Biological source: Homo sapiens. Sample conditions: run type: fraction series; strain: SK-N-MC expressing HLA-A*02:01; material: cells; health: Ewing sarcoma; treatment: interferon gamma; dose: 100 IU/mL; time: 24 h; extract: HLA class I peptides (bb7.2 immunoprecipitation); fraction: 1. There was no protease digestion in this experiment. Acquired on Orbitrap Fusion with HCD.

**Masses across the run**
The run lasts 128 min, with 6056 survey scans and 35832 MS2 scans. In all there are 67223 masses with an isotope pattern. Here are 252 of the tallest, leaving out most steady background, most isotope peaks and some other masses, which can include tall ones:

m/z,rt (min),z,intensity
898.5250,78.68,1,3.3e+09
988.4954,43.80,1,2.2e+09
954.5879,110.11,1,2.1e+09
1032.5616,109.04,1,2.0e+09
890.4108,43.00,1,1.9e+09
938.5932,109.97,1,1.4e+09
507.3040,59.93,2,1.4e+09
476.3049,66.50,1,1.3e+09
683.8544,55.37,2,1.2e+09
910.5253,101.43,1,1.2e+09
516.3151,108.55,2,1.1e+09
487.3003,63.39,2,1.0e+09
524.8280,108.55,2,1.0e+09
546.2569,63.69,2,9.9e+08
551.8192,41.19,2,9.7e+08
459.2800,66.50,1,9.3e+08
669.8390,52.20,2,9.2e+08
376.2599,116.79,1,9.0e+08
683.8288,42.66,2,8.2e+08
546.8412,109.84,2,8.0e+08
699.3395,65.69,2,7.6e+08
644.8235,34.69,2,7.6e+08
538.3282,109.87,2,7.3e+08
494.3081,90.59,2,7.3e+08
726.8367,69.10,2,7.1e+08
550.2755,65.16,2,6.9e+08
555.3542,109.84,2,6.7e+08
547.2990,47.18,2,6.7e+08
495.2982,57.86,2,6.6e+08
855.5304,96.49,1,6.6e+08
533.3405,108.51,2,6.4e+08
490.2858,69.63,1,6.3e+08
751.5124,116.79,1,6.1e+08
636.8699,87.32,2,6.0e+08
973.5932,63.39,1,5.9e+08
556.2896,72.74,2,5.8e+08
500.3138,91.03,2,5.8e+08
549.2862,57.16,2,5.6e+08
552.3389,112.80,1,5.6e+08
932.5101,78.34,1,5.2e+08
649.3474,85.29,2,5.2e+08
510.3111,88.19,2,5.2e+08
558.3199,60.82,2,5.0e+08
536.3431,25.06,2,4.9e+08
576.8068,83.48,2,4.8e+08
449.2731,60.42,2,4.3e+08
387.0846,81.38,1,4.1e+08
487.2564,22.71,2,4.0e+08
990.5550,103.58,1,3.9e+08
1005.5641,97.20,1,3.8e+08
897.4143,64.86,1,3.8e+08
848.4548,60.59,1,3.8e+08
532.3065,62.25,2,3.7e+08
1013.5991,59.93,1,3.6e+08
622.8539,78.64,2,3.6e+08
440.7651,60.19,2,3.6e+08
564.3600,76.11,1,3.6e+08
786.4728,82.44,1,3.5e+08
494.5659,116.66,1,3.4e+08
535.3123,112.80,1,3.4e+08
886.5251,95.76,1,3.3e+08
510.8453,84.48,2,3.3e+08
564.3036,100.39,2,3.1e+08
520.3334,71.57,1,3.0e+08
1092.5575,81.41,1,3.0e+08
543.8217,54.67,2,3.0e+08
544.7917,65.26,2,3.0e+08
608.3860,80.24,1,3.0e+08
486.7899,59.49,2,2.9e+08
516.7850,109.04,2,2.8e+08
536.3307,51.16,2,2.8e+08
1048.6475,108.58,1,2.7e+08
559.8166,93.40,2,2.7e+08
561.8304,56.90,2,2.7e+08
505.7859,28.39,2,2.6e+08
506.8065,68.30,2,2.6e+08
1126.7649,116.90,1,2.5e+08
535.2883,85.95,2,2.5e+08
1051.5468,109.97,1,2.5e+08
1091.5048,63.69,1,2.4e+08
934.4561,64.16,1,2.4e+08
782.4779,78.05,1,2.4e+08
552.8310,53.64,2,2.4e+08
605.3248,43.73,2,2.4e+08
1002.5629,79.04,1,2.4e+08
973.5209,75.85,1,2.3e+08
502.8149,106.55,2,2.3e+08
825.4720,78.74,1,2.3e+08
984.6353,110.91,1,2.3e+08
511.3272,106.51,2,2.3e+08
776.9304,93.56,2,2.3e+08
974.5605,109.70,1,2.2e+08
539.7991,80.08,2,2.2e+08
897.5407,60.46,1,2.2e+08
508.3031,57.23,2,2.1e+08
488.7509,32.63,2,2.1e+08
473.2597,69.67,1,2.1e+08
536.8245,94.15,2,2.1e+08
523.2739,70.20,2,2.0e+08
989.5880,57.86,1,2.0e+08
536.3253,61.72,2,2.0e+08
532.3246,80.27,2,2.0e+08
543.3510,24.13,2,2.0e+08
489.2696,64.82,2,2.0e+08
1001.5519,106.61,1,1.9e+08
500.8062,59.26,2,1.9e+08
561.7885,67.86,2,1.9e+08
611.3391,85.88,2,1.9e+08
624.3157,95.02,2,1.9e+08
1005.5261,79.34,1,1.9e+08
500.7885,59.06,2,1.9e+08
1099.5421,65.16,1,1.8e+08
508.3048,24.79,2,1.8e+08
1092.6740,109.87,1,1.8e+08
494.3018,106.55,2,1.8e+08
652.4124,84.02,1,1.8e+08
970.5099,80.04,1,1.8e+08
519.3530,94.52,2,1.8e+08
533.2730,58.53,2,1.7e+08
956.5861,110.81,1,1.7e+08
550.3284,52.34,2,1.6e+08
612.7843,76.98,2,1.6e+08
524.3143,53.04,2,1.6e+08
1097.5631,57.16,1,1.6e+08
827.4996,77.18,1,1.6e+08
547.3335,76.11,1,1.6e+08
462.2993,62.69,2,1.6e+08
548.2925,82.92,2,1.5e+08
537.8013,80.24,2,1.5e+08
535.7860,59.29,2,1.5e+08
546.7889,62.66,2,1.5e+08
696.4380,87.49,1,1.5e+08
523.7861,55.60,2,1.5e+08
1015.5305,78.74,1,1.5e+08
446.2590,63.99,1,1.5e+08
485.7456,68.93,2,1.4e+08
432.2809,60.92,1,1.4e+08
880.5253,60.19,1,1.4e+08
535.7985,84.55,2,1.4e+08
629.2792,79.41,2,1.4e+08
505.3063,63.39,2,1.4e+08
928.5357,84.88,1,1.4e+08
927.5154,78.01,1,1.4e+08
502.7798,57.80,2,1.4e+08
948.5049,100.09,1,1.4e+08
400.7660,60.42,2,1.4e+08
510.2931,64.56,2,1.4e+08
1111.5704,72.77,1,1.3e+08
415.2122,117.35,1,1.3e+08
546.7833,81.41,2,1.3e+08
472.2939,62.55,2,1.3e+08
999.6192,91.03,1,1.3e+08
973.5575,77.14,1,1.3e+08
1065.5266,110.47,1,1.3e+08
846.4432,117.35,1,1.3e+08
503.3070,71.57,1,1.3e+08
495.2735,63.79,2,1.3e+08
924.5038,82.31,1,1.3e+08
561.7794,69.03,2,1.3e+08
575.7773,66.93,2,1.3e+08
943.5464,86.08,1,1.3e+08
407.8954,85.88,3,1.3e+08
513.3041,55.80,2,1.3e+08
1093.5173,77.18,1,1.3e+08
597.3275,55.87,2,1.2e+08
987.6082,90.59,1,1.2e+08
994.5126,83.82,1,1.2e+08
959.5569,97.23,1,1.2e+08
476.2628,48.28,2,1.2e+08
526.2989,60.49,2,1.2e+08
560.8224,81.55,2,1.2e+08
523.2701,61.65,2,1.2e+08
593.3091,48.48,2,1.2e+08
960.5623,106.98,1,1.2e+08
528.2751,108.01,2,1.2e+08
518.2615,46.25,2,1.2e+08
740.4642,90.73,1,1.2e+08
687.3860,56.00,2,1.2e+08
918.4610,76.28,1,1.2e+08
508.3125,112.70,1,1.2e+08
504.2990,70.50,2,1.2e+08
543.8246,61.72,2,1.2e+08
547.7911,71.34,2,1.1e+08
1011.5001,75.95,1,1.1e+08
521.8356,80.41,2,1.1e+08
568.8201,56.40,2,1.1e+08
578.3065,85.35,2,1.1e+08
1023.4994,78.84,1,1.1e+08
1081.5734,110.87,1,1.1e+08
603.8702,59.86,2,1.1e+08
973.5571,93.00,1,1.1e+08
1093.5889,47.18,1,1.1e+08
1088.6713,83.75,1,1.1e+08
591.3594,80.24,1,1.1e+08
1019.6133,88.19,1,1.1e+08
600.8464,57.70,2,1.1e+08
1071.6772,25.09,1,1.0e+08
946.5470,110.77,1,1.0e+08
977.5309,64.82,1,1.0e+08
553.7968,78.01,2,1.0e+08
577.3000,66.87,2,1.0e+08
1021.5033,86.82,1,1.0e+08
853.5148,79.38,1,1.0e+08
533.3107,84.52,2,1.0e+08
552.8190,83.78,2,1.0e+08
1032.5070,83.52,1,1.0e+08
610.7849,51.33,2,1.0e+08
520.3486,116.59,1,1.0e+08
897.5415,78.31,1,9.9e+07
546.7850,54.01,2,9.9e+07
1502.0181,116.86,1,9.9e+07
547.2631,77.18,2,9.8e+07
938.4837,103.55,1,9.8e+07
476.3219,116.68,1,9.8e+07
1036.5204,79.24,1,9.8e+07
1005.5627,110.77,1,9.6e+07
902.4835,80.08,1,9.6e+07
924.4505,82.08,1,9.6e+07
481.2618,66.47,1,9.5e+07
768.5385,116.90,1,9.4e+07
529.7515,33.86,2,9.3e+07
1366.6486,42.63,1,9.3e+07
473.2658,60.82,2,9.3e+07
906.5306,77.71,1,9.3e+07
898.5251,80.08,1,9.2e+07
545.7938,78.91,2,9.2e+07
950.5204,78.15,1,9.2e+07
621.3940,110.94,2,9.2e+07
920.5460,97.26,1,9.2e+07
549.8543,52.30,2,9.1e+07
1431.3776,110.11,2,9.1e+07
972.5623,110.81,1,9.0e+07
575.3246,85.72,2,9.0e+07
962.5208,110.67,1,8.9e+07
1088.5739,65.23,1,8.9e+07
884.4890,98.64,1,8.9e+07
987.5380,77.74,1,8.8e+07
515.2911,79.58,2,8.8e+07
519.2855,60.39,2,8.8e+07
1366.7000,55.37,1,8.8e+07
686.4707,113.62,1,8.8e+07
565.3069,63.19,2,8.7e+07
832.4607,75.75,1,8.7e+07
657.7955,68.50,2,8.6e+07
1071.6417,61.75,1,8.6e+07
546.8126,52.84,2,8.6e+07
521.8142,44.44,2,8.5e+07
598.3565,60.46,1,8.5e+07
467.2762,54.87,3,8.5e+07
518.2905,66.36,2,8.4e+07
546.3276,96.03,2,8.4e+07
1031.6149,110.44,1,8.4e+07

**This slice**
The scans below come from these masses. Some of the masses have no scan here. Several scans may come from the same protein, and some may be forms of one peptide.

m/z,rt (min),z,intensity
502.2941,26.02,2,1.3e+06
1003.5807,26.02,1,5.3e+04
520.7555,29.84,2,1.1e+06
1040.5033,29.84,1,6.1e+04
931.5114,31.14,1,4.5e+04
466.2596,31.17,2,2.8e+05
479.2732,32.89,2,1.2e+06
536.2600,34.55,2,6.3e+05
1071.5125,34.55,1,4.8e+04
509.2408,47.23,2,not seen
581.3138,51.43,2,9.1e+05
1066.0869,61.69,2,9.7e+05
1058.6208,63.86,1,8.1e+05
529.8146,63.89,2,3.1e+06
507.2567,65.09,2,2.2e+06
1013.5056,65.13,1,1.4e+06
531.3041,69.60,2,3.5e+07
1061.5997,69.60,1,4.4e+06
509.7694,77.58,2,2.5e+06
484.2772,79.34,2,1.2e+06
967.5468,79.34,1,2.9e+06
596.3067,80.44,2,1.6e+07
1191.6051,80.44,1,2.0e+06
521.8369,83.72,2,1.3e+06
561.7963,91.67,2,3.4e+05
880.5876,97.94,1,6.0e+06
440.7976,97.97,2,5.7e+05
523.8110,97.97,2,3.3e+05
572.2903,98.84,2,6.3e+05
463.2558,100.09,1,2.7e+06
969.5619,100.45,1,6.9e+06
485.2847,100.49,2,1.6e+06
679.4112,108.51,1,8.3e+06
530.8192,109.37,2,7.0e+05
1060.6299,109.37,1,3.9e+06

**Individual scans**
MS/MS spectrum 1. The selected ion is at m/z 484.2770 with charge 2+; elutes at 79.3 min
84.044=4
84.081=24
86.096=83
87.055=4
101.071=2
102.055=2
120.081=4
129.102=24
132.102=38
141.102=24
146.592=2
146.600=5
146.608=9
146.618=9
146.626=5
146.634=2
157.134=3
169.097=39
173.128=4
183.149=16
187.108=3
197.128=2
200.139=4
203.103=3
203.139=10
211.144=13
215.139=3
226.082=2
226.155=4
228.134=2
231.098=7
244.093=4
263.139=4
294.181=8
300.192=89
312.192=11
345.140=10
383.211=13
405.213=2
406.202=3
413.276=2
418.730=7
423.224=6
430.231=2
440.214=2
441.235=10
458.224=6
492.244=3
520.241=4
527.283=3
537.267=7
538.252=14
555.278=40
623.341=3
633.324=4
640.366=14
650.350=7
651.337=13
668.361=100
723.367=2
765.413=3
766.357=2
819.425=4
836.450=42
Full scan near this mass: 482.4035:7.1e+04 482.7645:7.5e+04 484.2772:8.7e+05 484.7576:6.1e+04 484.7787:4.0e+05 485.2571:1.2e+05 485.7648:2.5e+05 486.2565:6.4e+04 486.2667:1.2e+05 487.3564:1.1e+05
Possible peptides:
1. PLTENIPAI [firm, 99%]
Protein: WD repeat-containing protein 75 (WDR75, Q8IWA0)
Peak assignments: imm. E-18 at 84.044, imm. L/I at 86.096, imm. N at 87.055, imm. E at 102.055, y1 at 132.102, int PA-28 at 141.102, int PA at 169.097, a2 at 183.149, int LT-18 at 197.128, int NI-28 at 200.139, int TE-28 at 203.103, y2 at 203.139, b2 at 211.144, int LT at 215.139, int EN-18 at 226.082, int NI at 228.134, int TE at 231.098, int EN at 244.093, b3-18 at 294.181, y3 at 300.192, b3 at 312.192, int TEN at 345.140, y4 at 413.276, b4-18 at 423.224, b4 at 441.235, int LTEN at 458.224, a5 at 527.283, b5-18 at 537.267, b5-17 at 538.252, b5 at 555.278, a6 at 640.366, b6-18 at 650.350, b6-17 at 651.337, b6 at 668.361, b7 at 765.413, b8-17 at 819.425, b8 at 836.450

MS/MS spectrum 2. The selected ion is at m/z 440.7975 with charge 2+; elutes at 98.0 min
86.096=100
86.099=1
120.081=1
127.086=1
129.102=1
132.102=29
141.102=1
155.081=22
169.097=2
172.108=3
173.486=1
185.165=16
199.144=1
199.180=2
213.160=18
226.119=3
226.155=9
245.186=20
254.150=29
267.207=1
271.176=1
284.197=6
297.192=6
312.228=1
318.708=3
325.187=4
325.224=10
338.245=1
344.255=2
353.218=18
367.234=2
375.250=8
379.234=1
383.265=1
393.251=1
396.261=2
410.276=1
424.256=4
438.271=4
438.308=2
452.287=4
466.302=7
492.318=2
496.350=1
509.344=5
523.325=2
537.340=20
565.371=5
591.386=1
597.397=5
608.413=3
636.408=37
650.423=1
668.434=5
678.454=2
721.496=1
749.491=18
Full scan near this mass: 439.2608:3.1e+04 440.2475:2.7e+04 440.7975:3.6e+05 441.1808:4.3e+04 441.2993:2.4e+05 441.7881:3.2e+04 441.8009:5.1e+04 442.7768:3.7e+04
Possible peptides:
1. VLAPGVVLI [firm, 99%]
Protein: Protein mono-ADP-ribosyltransferase PARP14 (PARP14, Q460N5)
Peak assignments: imm. L/I at 86.096, int PG-28 at 127.086, y1 at 132.102, int AP-28 at 141.102, int PG at 155.081, int AP at 169.097, a2 at 185.165, int VV at 199.144, b2 at 213.160, int APG at 226.119, y2 at 245.186, int PGV at 254.150, b3 at 284.197, int VVL at 312.228, int APGV at 325.187, y3 at 344.255, int PGVV at 353.218, a5 at 410.276, b5 at 438.271, int PGVVL at 466.302, a6 at 509.344, b6 at 537.340, y6 at 597.397, a7 at 608.413, b7 at 636.408, y7 at 668.434, a8 at 721.496, b8 at 749.491

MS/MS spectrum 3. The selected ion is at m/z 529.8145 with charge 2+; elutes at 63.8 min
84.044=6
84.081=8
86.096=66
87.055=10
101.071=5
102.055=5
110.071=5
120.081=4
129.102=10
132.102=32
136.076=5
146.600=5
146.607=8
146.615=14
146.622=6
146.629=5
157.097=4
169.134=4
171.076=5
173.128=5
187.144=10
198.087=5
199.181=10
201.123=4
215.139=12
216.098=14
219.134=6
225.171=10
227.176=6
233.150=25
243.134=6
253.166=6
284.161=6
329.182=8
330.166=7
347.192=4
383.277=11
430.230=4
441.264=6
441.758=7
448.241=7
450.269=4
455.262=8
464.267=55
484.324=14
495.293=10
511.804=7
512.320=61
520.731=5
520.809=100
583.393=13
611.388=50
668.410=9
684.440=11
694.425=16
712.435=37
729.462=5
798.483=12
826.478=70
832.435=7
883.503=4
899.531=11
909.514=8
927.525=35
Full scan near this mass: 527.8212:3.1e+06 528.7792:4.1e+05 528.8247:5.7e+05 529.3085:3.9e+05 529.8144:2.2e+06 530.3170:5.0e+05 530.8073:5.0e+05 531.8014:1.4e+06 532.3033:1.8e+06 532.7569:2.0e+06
Possible peptides:
1. RLLEVTNTI [firm, 99%]
Protein: Protein mono-ADP-ribosyltransferase PARP14 (PARP14, Q460N5)
Peak assignments: imm. E-18 at 84.044, imm. L/I at 86.096, imm. N at 87.055, imm. E at 102.055, y1 at 132.102, int VT-28 at 173.128, int TN-18 at 198.087, int LL-28 at 199.181, int VT at 201.123, y2-18 at 215.139, int TN at 216.098, int LL at 227.176, y2 at 233.150, int LE at 243.134, b2-17 at 253.166, y3-18 at 329.182, y3-17 at 330.166, y3 at 347.192, b3 at 383.277, y4-18 at 430.230, y4 at 448.241, b8-18^2+ at 455.262, b8^2+ at 464.267, a4 at 484.324, b4-17 at 495.293, b4 at 512.320, prec-18^2+ at 520.809, a5 at 583.393, b5 at 611.388, a6 at 684.440, b6-18 at 694.425, b6 at 712.435, a7 at 798.483, b7 at 826.478, a8 at 899.531, b8-18 at 909.514, b8 at 927.525

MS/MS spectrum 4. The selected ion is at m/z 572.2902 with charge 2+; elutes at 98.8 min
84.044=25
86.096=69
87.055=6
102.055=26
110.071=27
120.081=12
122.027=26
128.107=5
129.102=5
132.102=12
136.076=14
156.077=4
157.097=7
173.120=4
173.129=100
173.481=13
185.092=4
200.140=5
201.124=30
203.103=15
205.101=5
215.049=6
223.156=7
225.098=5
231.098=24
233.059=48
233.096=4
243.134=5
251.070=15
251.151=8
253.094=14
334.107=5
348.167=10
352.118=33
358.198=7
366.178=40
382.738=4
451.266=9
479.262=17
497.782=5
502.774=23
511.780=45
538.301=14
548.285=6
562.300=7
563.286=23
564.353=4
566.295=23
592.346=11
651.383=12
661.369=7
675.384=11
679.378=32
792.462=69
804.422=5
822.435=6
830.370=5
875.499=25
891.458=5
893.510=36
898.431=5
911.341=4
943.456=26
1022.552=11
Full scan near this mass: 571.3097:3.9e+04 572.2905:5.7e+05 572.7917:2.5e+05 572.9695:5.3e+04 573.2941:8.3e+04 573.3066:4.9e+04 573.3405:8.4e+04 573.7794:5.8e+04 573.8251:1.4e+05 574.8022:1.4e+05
Possible peptides:
1. SLLDHLLTEC [firm, 99%]
Protein: Protein mono-ADP-ribosyltransferase PARP14 (PARP14, Q460N5)
Peak assignments: imm. E-18 at 84.044, imm. L/I at 86.096, imm. E at 102.055, imm. H at 110.071, y1 at 122.027, a2 at 173.129, b2 at 201.124, int TE-28 at 203.103, int HL-28 at 223.156, int DH-28 at 225.098, int TE at 231.098, y2-18 at 233.059, y2 at 251.070, int HL at 251.151, int DH at 253.094, y3-18 at 334.107, y3 at 352.118, int LDH at 366.178, int LLDH at 479.262, b9-18^2+ at 502.774, b9^2+ at 511.780, a5 at 538.301, b5-18 at 548.285, prec-18^2+ at 563.286, b5 at 566.295, a6 at 651.383, b6-18 at 661.369, b6 at 679.378, b7 at 792.462, y7 at 830.370, b8-18 at 875.499, b8 at 893.510, y8 at 943.456, b9 at 1022.552

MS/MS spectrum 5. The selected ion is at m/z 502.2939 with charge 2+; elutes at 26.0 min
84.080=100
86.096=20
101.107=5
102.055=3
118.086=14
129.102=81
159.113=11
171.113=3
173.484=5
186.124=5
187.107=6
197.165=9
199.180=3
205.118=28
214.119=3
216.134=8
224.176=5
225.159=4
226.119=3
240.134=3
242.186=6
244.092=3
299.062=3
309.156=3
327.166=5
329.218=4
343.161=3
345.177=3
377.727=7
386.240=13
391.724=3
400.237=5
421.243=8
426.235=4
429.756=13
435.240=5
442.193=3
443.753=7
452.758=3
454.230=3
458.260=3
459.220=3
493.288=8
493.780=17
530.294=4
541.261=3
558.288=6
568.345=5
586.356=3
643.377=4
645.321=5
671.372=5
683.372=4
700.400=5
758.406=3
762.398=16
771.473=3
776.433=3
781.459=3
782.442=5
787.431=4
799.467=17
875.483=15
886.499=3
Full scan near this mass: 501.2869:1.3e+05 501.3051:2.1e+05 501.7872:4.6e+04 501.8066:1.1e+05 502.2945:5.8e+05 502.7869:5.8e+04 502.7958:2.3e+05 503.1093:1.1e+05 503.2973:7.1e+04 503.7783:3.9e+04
Possible peptides:
1. KLSKENVSV [firm, 99%]
Protein: Capping protein-inhibiting regulator of actin dynamics (CRACD, Q6ZU35)
Peak assignments: imm. K-17 at 84.080, imm. L/I at 86.096, a1 at 101.107, imm. E at 102.055, y1 at 118.086, y2-18 at 187.107, y2 at 205.118, b2-18 at 224.176, b2-17 at 225.159, b2 at 242.186, int SKE-18 at 327.166, b3 at 329.218, int ENV at 343.161, int SKE at 345.177, b7-17^2+ at 391.724, b7^2+ at 400.237, b8-17^2+ at 435.240, b8^2+ at 443.753, int LSKE at 458.260, int SKEN at 459.220, prec-18^2+ at 493.288, prec-17^2+ at 493.780, b5-18 at 568.345, b5 at 586.356, b6-17 at 683.372, b6 at 700.400, y7 at 762.398, a7 at 771.473, b7-18 at 781.459, b7-17 at 782.442, b7 at 799.467, y8 at 875.483, b8 at 886.499

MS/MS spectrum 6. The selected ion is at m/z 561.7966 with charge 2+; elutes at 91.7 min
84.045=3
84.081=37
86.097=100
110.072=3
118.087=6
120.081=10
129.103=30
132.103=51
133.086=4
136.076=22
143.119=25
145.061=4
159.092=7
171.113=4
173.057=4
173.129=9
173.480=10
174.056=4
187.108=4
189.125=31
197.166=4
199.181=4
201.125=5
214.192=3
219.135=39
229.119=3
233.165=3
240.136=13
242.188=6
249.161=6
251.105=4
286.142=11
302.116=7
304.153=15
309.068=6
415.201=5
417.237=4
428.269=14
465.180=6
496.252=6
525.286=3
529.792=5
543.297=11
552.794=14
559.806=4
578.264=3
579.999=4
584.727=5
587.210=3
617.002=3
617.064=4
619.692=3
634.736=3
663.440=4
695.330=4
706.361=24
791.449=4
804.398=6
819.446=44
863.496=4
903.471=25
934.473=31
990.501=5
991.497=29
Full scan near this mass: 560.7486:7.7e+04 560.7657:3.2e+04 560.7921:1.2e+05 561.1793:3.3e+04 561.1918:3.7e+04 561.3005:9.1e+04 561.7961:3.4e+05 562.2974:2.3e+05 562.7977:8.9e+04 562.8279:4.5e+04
Possible peptides:
1. KLWDYIDGI [firm, 99%]
Protein: WD repeat-containing protein 75 (WDR75, Q8IWA0)
Peak assignments: imm. K-17 at 84.081, imm. L/I at 86.097, y1 at 132.103, imm. Y at 136.076, int DG-28 at 145.061, imm. W at 159.092, y2-18 at 171.113, int DG at 173.057, y2 at 189.125, int ID-28 at 201.125, a2 at 214.192, int ID at 229.119, b2 at 242.188, y3-18 at 286.142, int WD at 302.116, y3 at 304.153, int LWD at 415.201, y4 at 417.237, b3 at 428.269, int WDY at 465.180, b8^2+ at 496.252, b4-18 at 525.286, b4 at 543.297, prec-18^2+ at 552.794, int LWDY at 578.264, y6 at 695.330, b5 at 706.361, a6 at 791.449, b6 at 819.446, b7 at 934.473, b8 at 991.497

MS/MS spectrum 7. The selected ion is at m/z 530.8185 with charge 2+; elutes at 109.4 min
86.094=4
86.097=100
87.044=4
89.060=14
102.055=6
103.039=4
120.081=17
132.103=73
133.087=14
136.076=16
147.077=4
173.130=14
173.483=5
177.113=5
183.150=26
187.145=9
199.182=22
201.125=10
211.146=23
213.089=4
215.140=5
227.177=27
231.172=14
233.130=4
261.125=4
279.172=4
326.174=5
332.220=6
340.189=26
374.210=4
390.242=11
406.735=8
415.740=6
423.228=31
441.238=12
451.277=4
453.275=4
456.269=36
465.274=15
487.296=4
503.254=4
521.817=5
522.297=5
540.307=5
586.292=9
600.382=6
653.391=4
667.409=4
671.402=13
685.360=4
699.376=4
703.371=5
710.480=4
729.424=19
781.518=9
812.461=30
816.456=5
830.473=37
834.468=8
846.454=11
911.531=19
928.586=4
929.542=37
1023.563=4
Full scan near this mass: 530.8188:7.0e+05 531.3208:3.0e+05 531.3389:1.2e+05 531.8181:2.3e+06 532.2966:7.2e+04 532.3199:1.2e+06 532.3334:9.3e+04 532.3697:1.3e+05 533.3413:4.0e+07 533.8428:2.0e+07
Possible peptides:
1. ILYPLETVL [firm, 99%]
Protein: Mitochondrial outer membrane protein SLC25A46 (SLC25A46, Q96AG3)
Peak assignments: imm. L/I at 86.097, imm. E at 102.055, y1 at 132.103, imm. Y at 136.076, int TV-28 at 173.130, int PL-28 at 183.150, a2 at 199.182, int TV at 201.125, int PL at 211.146, b2 at 227.177, y2 at 231.172, int YP-28 at 233.130, int YP at 261.125, y3 at 332.220, int PLE at 340.189, int LYP at 374.210, b3 at 390.242, int PLET at 441.238, b4 at 487.296, int YPLE at 503.254, prec-18^2+ at 521.817, int PLETV at 540.307, b5 at 600.382, y6-18 at 653.391, y6 at 671.402, b6 at 729.424, b7-18 at 812.461, y7-18 at 816.456, b7 at 830.473, y7 at 834.468, b8-18 at 911.531, b8 at 929.542

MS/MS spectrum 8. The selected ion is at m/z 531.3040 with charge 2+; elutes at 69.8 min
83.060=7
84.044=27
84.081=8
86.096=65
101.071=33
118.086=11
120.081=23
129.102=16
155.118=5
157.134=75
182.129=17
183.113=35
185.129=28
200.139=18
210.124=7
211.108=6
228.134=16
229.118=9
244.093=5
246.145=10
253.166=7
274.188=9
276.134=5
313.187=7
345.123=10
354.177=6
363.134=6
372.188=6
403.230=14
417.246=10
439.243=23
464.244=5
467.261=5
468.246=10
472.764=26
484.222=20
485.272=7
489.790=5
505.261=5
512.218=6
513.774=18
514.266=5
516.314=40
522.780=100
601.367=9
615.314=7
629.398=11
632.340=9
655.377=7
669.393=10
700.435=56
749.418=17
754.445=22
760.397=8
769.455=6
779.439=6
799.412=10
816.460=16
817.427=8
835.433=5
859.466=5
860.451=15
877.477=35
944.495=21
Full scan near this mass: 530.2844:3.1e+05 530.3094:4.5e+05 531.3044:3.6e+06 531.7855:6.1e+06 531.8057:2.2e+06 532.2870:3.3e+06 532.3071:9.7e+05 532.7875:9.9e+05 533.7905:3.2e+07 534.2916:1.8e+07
Possible peptides:
1. AIQDKLFQV [firm, 99%]
Protein: MICOS complex subunit MIC25 (CHCHD6, Q9BRQ6)
Peak assignments: imm. Q-17 at 84.044, imm. K-17 at 84.081, imm. L/I at 86.096, imm. Q at 101.071, y1 at 118.086, imm. F at 120.081, a2 at 157.134, b2 at 185.129, y2-18 at 228.134, y2-17 at 229.118, int QD at 244.093, y2 at 246.145, int FQ at 276.134, b3 at 313.187, int QDK at 372.188, y7^2+ at 439.243, b8^2+ at 472.764, int IQDK at 485.272, b6 at 669.393, y6 at 749.418, b7 at 816.460, y7-18 at 859.466, y7-17 at 860.451, y7 at 877.477

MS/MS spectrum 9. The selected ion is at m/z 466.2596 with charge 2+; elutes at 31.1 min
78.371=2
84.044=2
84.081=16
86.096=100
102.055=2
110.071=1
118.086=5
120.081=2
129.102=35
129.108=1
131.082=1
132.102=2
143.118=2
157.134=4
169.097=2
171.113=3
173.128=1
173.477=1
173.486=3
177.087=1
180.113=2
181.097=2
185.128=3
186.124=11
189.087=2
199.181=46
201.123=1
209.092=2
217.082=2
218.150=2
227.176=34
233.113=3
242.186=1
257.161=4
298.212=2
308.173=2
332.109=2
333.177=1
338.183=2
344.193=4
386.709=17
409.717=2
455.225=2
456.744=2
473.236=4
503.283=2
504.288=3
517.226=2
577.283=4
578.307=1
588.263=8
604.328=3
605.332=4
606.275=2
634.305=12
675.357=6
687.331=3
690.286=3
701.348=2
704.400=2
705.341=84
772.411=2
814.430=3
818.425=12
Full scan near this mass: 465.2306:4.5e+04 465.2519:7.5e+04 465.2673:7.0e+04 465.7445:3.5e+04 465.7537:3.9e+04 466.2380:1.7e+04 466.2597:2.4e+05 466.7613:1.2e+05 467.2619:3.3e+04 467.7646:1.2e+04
Possible peptides:
1. ILAGKSEDV [firm, 99%]
Protein: Protein mono-ADP-ribosyltransferase PARP14 (PARP14, Q460N5)
Peak assignments: imm. E-18 at 84.044, imm. K-17 at 84.081, imm. L/I at 86.096, imm. E at 102.055, y1 at 118.086, int LA-28 at 157.134, int LA at 185.128, int GK at 186.124, int SE-28 at 189.087, a2 at 199.181, int SE at 217.082, b2 at 227.176, y2 at 233.113, int AGK at 257.161, b3 at 298.212, int SED at 332.109, int AGKS at 344.193, y8^2+ at 409.717, y5 at 577.283, y6 at 634.305, y7-18 at 687.331, y7 at 705.341, b8 at 814.430, y8 at 818.425

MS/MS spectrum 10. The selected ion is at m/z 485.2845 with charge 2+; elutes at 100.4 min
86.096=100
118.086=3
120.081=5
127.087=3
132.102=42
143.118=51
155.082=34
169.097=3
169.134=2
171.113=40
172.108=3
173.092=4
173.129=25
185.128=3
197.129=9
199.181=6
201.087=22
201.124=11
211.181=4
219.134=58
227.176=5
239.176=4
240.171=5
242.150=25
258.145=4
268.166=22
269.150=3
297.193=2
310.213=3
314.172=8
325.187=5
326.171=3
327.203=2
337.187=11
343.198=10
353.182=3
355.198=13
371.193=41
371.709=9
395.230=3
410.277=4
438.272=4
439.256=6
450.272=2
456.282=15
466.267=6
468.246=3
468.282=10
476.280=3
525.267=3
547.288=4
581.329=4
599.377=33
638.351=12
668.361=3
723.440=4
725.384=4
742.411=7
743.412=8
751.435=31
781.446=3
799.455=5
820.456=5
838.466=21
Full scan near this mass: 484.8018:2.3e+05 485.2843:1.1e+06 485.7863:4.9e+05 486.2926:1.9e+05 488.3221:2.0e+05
Possible peptides:
1. GLAEIPGLSI [firm, 99%]
Protein: Peroxisomal multifunctional enzyme type 2 (HSD17B4, P51659)
Peak assignments: imm. L/I at 86.096, int PG-28 at 127.087, y1 at 132.102, a2 at 143.118, int PG at 155.082, b2 at 171.113, int AE-28 at 173.092, int LA at 185.128, int AE at 201.087, y2-18 at 201.124, y2 at 219.134, b3 at 242.150, int GLS at 258.145, int IPG at 268.166, int LAE at 314.172, a4 at 343.198, b4-18 at 353.182, int PGLS at 355.198, b4 at 371.193, b5-18 at 466.267, y5-18 at 468.282, prec-18^2+ at 476.280, b6 at 581.329, y6 at 599.377, b7 at 638.351, a8 at 723.440, b8 at 751.435, y8-18 at 781.446, y8 at 799.455, b9-18 at 820.456, b9 at 838.466

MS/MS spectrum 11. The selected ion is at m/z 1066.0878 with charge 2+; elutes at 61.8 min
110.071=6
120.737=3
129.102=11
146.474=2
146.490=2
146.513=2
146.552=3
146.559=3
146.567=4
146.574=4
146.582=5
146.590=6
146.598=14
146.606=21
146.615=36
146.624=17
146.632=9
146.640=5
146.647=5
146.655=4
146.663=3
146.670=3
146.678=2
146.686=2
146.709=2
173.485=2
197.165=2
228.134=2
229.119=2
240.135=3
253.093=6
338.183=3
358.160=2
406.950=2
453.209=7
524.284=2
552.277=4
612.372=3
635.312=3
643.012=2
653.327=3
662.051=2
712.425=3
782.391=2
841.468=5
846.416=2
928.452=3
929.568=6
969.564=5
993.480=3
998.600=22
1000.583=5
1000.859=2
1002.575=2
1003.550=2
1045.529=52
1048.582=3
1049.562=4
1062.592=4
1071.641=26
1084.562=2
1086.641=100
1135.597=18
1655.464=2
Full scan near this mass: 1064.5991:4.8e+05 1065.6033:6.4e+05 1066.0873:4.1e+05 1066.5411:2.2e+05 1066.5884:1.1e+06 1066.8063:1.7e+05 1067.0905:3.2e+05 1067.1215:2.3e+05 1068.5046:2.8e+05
Possible peptides: not identified

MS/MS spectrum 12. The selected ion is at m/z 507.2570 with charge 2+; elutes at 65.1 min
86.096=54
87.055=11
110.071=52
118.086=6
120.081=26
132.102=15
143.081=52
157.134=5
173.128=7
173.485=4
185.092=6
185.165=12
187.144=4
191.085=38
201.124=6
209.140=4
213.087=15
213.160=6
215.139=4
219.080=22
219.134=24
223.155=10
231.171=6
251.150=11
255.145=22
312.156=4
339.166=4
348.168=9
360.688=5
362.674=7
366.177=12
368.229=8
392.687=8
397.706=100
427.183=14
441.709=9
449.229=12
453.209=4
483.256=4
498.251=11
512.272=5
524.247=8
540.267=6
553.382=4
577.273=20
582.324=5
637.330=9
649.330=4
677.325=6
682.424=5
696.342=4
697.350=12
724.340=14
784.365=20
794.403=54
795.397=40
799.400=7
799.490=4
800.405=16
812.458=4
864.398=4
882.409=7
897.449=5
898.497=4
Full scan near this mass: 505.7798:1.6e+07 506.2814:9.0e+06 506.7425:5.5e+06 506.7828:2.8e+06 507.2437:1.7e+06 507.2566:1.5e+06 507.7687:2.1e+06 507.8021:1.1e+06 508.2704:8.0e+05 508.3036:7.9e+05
Possible peptides:
1. HIDPNFASL [firm, 99%]
Protein: Peroxisomal multifunctional enzyme type 2 (HSD17B4, P51659)
Peak assignments: imm. L/I at 86.096, imm. N at 87.055, imm. H at 110.071, imm. F at 120.081, y1 at 132.102, y2-18 at 201.124, y2 at 219.134, a2 at 223.155, b2 at 251.150, b3-18 at 348.168, b6^2+ at 362.674, b3 at 366.177, b8^2+ at 441.709, prec-18^2+ at 498.251, b5 at 577.273, a6 at 696.342, b6 at 724.340, b8-18 at 864.398, b8 at 882.409
Further peaks fit a co-eluting peptide: SLHDAIM[Oxidation]IV, 2+, precursor 507.77. Ions: y1 at 118.086, y2 at 231.171, b4 at 453.209, b5 at 524.247, b6 at 637.330, b7 at 784.365, b8 at 897.449

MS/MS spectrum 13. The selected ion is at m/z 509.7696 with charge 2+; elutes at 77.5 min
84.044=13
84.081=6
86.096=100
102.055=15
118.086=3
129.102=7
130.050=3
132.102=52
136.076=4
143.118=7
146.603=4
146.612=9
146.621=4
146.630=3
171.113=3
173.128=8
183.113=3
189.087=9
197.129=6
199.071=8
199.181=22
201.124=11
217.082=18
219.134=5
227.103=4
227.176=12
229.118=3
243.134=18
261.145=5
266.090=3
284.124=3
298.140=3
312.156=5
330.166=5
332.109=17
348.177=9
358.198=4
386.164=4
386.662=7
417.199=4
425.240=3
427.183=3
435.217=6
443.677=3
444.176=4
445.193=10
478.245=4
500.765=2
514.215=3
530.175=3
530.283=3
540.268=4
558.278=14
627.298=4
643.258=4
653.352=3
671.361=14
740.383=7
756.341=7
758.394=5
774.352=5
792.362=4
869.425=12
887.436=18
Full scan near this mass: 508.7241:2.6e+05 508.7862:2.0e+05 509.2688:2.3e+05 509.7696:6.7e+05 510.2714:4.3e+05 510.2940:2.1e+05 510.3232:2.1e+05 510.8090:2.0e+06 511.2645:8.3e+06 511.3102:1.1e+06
Possible peptides:
1. IISEDISEL [tentative, 60%]
2. DTLEVISEL [speculative, 30%]
Protein: Nucleoporin p54 (NUP54, Q7Z3B4), if the peptide is right
Peak assignments for the leading candidate: imm. E-18 at 84.044, imm. L/I at 86.096, imm. E at 102.055, y1 at 132.102, int IS-28 at 173.128, int IS-18 at 183.113, int SE-28 at 189.087, int SE-18 at 199.071, a2 at 199.181, int IS at 201.124, int SE at 217.082, b2 at 227.176, int DI at 229.118, y2-18 at 243.134, y2 at 261.145, y3-18 at 330.166, int SED at 332.109, y3 at 348.177, b4-18 at 425.240, int ISED at 445.193, prec-18^2+ at 500.765, a5 at 530.283, b5-18 at 540.268, b5 at 558.278, b6-18 at 653.352, b6 at 671.361, b7-18 at 740.383, b7 at 758.394, y7-18 at 774.352, y7 at 792.362, b8-18 at 869.425, b8 at 887.436

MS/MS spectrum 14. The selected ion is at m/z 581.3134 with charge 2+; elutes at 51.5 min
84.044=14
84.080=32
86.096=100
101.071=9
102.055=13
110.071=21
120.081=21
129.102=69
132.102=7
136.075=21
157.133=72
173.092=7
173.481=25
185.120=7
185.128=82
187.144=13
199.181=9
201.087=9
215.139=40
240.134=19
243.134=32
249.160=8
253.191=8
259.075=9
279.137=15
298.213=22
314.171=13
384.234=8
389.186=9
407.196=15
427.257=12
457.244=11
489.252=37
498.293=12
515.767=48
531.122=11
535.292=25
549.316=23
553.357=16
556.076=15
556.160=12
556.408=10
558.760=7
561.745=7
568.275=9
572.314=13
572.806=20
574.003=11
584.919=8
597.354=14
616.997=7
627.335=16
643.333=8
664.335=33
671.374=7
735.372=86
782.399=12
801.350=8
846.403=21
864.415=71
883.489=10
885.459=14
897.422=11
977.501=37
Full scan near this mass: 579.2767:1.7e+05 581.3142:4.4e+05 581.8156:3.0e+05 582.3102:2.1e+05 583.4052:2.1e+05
Possible peptides:
1. ALLEAEKQM[Oxidation]L [firm, 99%]
Protein: Protein mono-ADP-ribosyltransferase PARP14 (PARP14, Q460N5)
Peak assignments: imm. E-18 at 84.044, imm. K-17 at 84.080, imm. L/I at 86.096, imm. Q at 101.071, imm. E at 102.055, y1 at 132.102, a2 at 157.133, int EA-28 at 173.092, b2 at 185.128, int EA at 201.087, y2-64 at 215.139, int LE at 243.134, y2 at 279.137, b3 at 298.213, int LEA at 314.171, y3-18 at 389.186, y3 at 407.196, b4 at 427.257, int AEKQ at 457.244, y8^2+ at 489.252, b5 at 498.293, b9^2+ at 515.767, y4 at 535.292, prec-64^2+ at 549.316, prec-18^2+ at 572.314, prec-17^2+ at 572.806, b6 at 627.335, y5 at 664.335, y6-64 at 671.374, y6 at 735.372, y7-18 at 846.403, y7 at 864.415, b8 at 883.489, y8 at 977.501

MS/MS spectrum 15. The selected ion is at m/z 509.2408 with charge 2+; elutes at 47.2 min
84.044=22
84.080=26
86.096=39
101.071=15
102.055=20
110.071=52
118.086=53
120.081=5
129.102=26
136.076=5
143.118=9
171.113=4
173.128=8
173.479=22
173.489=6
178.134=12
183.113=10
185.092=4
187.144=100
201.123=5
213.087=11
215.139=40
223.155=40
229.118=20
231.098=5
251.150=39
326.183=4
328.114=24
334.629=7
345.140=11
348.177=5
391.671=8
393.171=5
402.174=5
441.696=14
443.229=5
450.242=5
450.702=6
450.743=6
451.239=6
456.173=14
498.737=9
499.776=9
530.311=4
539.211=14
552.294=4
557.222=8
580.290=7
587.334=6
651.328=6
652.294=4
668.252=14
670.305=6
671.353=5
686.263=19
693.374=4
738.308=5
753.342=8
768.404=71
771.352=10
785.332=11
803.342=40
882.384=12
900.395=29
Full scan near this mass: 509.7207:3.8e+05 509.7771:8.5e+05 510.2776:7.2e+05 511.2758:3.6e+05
Possible peptides:
1. TLPDDQTEV [firm, 99%]
Protein: Nucleoporin p54 (NUP54, Q7Z3B4)
Peak assignments: imm. E-18 at 84.044, imm. L/I at 86.096, imm. Q at 101.071, imm. E at 102.055, y1 at 118.086, a2 at 187.144, b2 at 215.139, y2-18 at 229.118, int PDD at 328.114, int DQT at 345.140, y3 at 348.177, int PDDQ at 456.173, int PDDQT at 557.222, b6-18 at 652.294, b6 at 670.305, int PDDQTE at 686.263, b7-18 at 753.342, b7 at 771.352, y7-18 at 785.332, y7 at 803.342, b8-18 at 882.384, b8 at 900.395

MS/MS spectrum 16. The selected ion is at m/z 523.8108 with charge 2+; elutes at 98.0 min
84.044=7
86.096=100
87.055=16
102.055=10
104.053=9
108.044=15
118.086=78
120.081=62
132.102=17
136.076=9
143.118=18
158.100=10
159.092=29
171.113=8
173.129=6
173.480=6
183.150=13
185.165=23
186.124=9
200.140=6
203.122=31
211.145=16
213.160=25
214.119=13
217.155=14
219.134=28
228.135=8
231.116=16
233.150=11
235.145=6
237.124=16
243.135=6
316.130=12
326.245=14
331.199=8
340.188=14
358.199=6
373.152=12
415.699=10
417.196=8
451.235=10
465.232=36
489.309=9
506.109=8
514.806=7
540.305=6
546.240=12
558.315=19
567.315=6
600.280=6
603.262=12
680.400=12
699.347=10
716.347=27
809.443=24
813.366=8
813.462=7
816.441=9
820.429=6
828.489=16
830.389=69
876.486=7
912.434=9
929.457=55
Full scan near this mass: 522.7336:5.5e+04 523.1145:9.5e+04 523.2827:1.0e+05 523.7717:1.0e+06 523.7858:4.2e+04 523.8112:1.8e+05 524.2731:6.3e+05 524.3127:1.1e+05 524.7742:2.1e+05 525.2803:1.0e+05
Possible peptides:
1. VILYPLETV [firm, 99%]
Protein: Mitochondrial outer membrane protein SLC25A46 (SLC25A46, Q96AG3)
Peak assignments: imm. E-18 at 84.044, imm. L/I at 86.096, imm. E at 102.055, y1 at 118.086, imm. Y at 136.076, a2 at 185.165, b2 at 213.160, y2 at 219.134, b3 at 326.245, int PLE at 340.188, b4 at 489.309, prec-18^2+ at 514.806, y5-18 at 540.305, y5 at 558.315, b7 at 828.489
Further peaks fit a co-eluting peptide: MVWEGLNVV, 2+, precursor 523.77. Ions: y2 at 217.155, b2 at 231.116, y3 at 331.199, b3 at 417.196, b4 at 546.240, b5 at 603.262, b6 at 716.347, b7 at 830.389, b8 at 929.457

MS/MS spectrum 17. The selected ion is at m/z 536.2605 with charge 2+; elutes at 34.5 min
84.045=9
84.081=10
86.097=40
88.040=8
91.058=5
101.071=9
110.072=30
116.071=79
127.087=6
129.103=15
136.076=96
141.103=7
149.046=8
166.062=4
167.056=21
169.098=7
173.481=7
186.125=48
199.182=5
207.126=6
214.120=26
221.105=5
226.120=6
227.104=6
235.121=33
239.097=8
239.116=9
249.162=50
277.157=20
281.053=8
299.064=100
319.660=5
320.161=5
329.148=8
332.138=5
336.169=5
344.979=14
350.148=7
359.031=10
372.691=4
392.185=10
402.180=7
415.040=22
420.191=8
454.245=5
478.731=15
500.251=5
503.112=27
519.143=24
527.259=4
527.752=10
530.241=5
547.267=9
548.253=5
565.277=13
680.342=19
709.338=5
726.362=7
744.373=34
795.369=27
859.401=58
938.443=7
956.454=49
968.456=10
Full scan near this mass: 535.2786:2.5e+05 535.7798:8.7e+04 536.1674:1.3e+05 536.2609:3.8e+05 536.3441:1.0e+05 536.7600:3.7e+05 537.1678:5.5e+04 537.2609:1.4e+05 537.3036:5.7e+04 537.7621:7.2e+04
Possible peptides:
1. YLDPHTTQP [good, 90%]
Protein: Cysteine protease ATG4B (ATG4B, Q9Y4P1)
Peak assignments: imm. Q-17 at 84.045, imm. L/I at 86.097, imm. D at 88.040, imm. Q at 101.071, imm. H at 110.072, y1 at 116.071, imm. Y at 136.076, int PH-28 at 207.126, int HT-18 at 221.105, y2-18 at 226.120, y2-17 at 227.104, int PH at 235.121, int HT at 239.116, a2 at 249.162, b2 at 277.157, int PHT at 336.169, int DPH at 350.148, b3 at 392.185, b8^2+ at 478.731, prec-18^2+ at 527.259, prec-17^2+ at 527.752, y5-18 at 565.277, y6 at 680.342, b6-18 at 709.338, y7 at 795.369, b8-18 at 938.443, b8 at 956.454

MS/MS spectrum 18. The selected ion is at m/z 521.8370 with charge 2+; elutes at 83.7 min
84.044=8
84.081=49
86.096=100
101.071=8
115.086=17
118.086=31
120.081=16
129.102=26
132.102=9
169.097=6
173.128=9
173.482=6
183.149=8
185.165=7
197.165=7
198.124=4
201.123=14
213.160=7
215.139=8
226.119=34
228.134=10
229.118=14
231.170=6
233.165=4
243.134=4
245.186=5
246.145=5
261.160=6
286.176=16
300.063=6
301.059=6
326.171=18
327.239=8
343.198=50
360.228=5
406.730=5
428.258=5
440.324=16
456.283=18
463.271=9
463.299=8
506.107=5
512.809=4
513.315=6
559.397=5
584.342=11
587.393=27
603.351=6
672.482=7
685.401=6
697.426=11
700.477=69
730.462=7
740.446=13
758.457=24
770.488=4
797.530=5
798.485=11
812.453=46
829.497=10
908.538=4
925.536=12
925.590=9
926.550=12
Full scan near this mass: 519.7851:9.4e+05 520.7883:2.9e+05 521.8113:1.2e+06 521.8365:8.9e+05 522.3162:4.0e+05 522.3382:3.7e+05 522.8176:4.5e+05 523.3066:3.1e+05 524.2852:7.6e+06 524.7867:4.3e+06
Possible peptides:
1. KVVIFLPQV [firm, 99%]
Protein: Protein mono-ADP-ribosyltransferase PARP14 (PARP14, Q460N5)
Peak assignments: imm. Q-17 at 84.044, imm. K-17 at 84.081, imm. L/I at 86.096, imm. Q at 101.071, y1 at 118.086, imm. F at 120.081, int VI-28 at 185.165, int PQ-28 at 198.124, int VI at 213.160, int PQ at 226.119, y2-18 at 228.134, y2-17 at 229.118, int IF-28 at 233.165, y2 at 246.145, int IF at 261.160, y3-17 at 326.171, b3 at 327.239, y3 at 343.198, int VIF at 360.228, b4 at 440.324, y4 at 456.283, b8^2+ at 463.299, a5 at 559.397, b5 at 587.393, y5 at 603.351, a6 at 672.482, b6 at 700.477, b7 at 797.530, y7-17 at 798.485, b8 at 925.590
Further peaks fit a co-eluting peptide: KQVDLIDLV, 2+, precursor 521.81. Ions: y2 at 231.170, b5 at 584.342, b6 at 697.426, b7 at 812.453, b8 at 925.536

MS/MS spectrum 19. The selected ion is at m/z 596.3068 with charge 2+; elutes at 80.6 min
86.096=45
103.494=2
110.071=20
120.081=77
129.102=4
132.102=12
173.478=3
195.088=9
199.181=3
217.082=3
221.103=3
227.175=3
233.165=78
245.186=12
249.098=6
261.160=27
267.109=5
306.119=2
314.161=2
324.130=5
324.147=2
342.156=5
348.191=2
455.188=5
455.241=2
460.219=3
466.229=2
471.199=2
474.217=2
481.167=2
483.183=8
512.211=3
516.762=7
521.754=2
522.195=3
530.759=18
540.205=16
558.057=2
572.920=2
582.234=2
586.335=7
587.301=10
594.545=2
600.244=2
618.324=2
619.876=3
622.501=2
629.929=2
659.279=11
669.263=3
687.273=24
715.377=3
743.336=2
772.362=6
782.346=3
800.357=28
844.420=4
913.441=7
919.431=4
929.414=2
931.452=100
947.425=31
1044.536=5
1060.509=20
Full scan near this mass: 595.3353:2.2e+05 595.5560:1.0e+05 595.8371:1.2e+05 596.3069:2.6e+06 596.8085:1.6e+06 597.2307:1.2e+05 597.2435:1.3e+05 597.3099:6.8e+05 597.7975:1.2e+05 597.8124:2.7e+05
Possible peptides:
1. FISEEHGFLL [firm, 99%]
Protein: Intraflagellar transport protein 140 homolog (IFT140, Q96RY7)
Peak assignments: imm. L/I at 86.096, imm. H at 110.071, imm. F at 120.081, y1 at 132.102, int HG at 195.088, int SE at 217.082, y2-18 at 227.175, a2 at 233.165, y2 at 245.186, int EH-18 at 249.098, b2 at 261.160, int EH at 267.109, int EHG-18 at 306.119, int EHG at 324.130, int HGF at 342.156, b3 at 348.191, int HGFL at 455.241, y8^2+ at 466.229, int EHGF at 471.199, b8^2+ at 474.217, int SEEH at 483.183, b9-18^2+ at 521.754, b9^2+ at 530.759, y5 at 586.335, prec-18^2+ at 587.301, y6 at 715.377, b6 at 743.336, a7 at 772.362, b7-18 at 782.346, b7 at 800.357, y7 at 844.420, y8-18 at 913.441, a8 at 919.431, b8-18 at 929.414, y8 at 931.452, b8 at 947.425, y9 at 1044.536, b9 at 1060.509

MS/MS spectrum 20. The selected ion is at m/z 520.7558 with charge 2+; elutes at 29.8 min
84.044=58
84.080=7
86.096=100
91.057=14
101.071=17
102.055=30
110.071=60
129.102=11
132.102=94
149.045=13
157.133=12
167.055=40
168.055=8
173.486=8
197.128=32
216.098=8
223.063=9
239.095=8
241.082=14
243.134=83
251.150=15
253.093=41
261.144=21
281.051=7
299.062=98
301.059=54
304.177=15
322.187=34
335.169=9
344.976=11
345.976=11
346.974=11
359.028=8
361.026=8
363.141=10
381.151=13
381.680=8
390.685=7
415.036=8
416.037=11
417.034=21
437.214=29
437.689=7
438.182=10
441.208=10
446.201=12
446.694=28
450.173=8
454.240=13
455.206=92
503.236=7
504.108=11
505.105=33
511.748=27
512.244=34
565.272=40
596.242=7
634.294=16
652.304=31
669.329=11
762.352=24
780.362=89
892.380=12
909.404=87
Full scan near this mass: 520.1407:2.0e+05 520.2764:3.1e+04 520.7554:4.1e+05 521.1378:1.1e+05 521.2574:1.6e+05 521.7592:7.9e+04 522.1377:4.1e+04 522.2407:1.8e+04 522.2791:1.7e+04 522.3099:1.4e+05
Possible peptides:
1. ALHDQSQEL [firm, 99%]
Protein: HAUS augmin-like complex subunit 5 (HAUS5, O94927)
Peak assignments: imm. E-18 at 84.044, imm. L/I at 86.096, imm. Q at 101.071, imm. E at 102.055, imm. H at 110.071, y1 at 132.102, a2 at 157.133, int QS at 216.098, y2-18 at 243.134, int LH at 251.150, int HD at 253.093, y2 at 261.144, b3-18 at 304.177, b3 at 322.187, int HDQ at 381.151, b7-18^2+ at 381.680, b7^2+ at 390.685, b4 at 437.214, b8-18^2+ at 446.201, b8-17^2+ at 446.694, b8^2+ at 455.206, prec-18^2+ at 511.748, prec-17^2+ at 512.244, b5 at 565.272, b6-18 at 634.294, b6 at 652.304, b7-18 at 762.352, b7 at 780.362, b8-17 at 892.380, b8 at 909.404

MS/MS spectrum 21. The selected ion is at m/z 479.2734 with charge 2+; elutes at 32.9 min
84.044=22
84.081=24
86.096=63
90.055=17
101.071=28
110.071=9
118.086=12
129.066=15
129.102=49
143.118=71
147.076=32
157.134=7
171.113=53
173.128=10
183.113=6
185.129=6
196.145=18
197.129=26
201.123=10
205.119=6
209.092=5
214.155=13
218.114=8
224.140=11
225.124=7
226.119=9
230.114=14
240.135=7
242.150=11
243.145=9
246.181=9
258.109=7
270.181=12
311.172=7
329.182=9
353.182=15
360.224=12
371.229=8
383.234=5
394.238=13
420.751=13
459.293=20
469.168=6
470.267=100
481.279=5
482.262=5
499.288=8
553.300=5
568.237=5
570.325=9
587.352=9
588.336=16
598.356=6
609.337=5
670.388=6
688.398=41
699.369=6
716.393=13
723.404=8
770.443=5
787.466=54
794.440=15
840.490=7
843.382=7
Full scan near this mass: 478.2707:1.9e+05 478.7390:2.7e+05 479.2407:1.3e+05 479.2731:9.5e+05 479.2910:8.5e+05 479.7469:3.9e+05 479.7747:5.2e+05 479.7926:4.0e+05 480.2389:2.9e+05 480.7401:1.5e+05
Possible peptides:
1. QLQEKLAGA [fair, 65%]
2. QLQKELAGA [speculative, 30%]
Protein: Zinc finger CCCH-type with G patch domain-containing protein (ZGPAT, Q8N5A5), if the peptide is right
Peak assignments for the leading candidate: imm. E-18 at 84.044, imm. K-17 at 84.081, imm. L/I at 86.096, y1 at 90.055, a1 at 101.071, y2-18 at 129.066, y2 at 147.076, a2 at 214.155, y3 at 218.114, b2-18 at 224.140, b2-17 at 225.124, b2 at 242.150, b3-17 at 353.182, y5 at 459.293, prec-18^2+ at 470.267, y6-18 at 570.325, y6 at 588.336, b5-18 at 609.337, y7-17 at 699.369, y7 at 716.393, b6-17 at 723.404, b7-17 at 794.440
Further peaks fit a co-eluting peptide: AVVTQVNKV, 2+, precursor 479.29. Ions: y1 at 118.086, b2 at 171.113, y2 at 246.181, b3 at 270.181, y3 at 360.224, b4 at 371.229, b5 at 499.288, y5 at 587.352, b6 at 598.356, y6 at 688.398, y7 at 787.466, b8 at 840.490

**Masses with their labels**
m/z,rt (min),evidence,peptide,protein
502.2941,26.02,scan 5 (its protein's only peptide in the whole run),KLSKENVSV,CRACD (rests on one peptide)
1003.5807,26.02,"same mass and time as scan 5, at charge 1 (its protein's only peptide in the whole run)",KLSKENVSV,CRACD (rests on one peptide)
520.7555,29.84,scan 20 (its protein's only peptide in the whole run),ALHDQSQEL,HAUS5 (rests on one peptide)
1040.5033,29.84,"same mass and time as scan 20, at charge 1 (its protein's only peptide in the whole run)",ALHDQSQEL,HAUS5 (rests on one peptide)
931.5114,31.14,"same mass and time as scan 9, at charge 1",ILAGKSEDV,PARP14
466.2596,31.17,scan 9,ILAGKSEDV,PARP14
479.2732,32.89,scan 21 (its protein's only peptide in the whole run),QLQEKLAGA (uncertain),"ZGPAT, if the peptide is right (rests on one peptide)"
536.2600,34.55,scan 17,YLDPHTTQP,ATG4B
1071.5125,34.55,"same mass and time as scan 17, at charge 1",YLDPHTTQP,ATG4B
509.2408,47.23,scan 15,TLPDDQTEV,NUP54
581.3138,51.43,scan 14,ALLEAEKQM[Oxidation]L,PARP14
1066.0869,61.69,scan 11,not assigned,-
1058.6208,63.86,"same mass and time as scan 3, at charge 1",RLLEVTNTI,PARP14
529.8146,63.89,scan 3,RLLEVTNTI,PARP14
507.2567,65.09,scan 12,HIDPNFASL,HSD17B4
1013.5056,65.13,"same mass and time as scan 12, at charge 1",HIDPNFASL,HSD17B4
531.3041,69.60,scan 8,AIQDKLFQV,CHCHD6
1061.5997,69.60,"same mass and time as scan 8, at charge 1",AIQDKLFQV,CHCHD6
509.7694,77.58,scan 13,IISEDISEL (uncertain),"NUP54, if the peptide is right"
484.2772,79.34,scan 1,PLTENIPAI,WDR75
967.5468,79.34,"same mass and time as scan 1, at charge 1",PLTENIPAI,WDR75
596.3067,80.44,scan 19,FISEEHGFLL,IFT140
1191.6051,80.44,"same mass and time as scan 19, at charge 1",FISEEHGFLL,IFT140
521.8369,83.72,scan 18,KVVIFLPQV,PARP14
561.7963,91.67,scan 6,KLWDYIDGI,WDR75
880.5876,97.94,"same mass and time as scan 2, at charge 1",VLAPGVVLI,PARP14
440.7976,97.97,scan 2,VLAPGVVLI,PARP14
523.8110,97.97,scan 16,VILYPLETV,SLC25A46
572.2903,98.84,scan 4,SLLDHLLTEC,PARP14
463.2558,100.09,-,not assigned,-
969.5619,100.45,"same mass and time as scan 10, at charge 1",GLAEIPGLSI,HSD17B4
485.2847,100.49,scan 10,GLAEIPGLSI,HSD17B4
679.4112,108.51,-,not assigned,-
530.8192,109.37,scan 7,ILYPLETVL,SLC25A46
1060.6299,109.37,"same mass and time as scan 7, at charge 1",ILYPLETVL,SLC25A46

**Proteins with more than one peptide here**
- Scans 1 and 6: 2 peptides of WD repeat-containing protein 75 (WDR75, Q8IWA0). These scans cover residues 83-91 and 722-730 of its 830 residues.
- Scans 2, 3, 4, 9, 14 and 18: 6 peptides of Protein mono-ADP-ribosyltransferase PARP14 (PARP14, Q460N5). These scans cover residues 222-230, 434-442, 485-494, 584-593, 797-805 and 1367-1375 of its 1801 residues.
- Scans 7 and 16: 2 peptides of Mitochondrial outer membrane protein SLC25A46 (SLC25A46, Q96AG3). These scans cover residues 329-338 of its 418 residues.
- Scans 10 and 12: 2 peptides of Peroxisomal multifunctional enzyme type 2 (HSD17B4, P51659). These scans cover residues 390-399 and 515-523 of its 736 residues.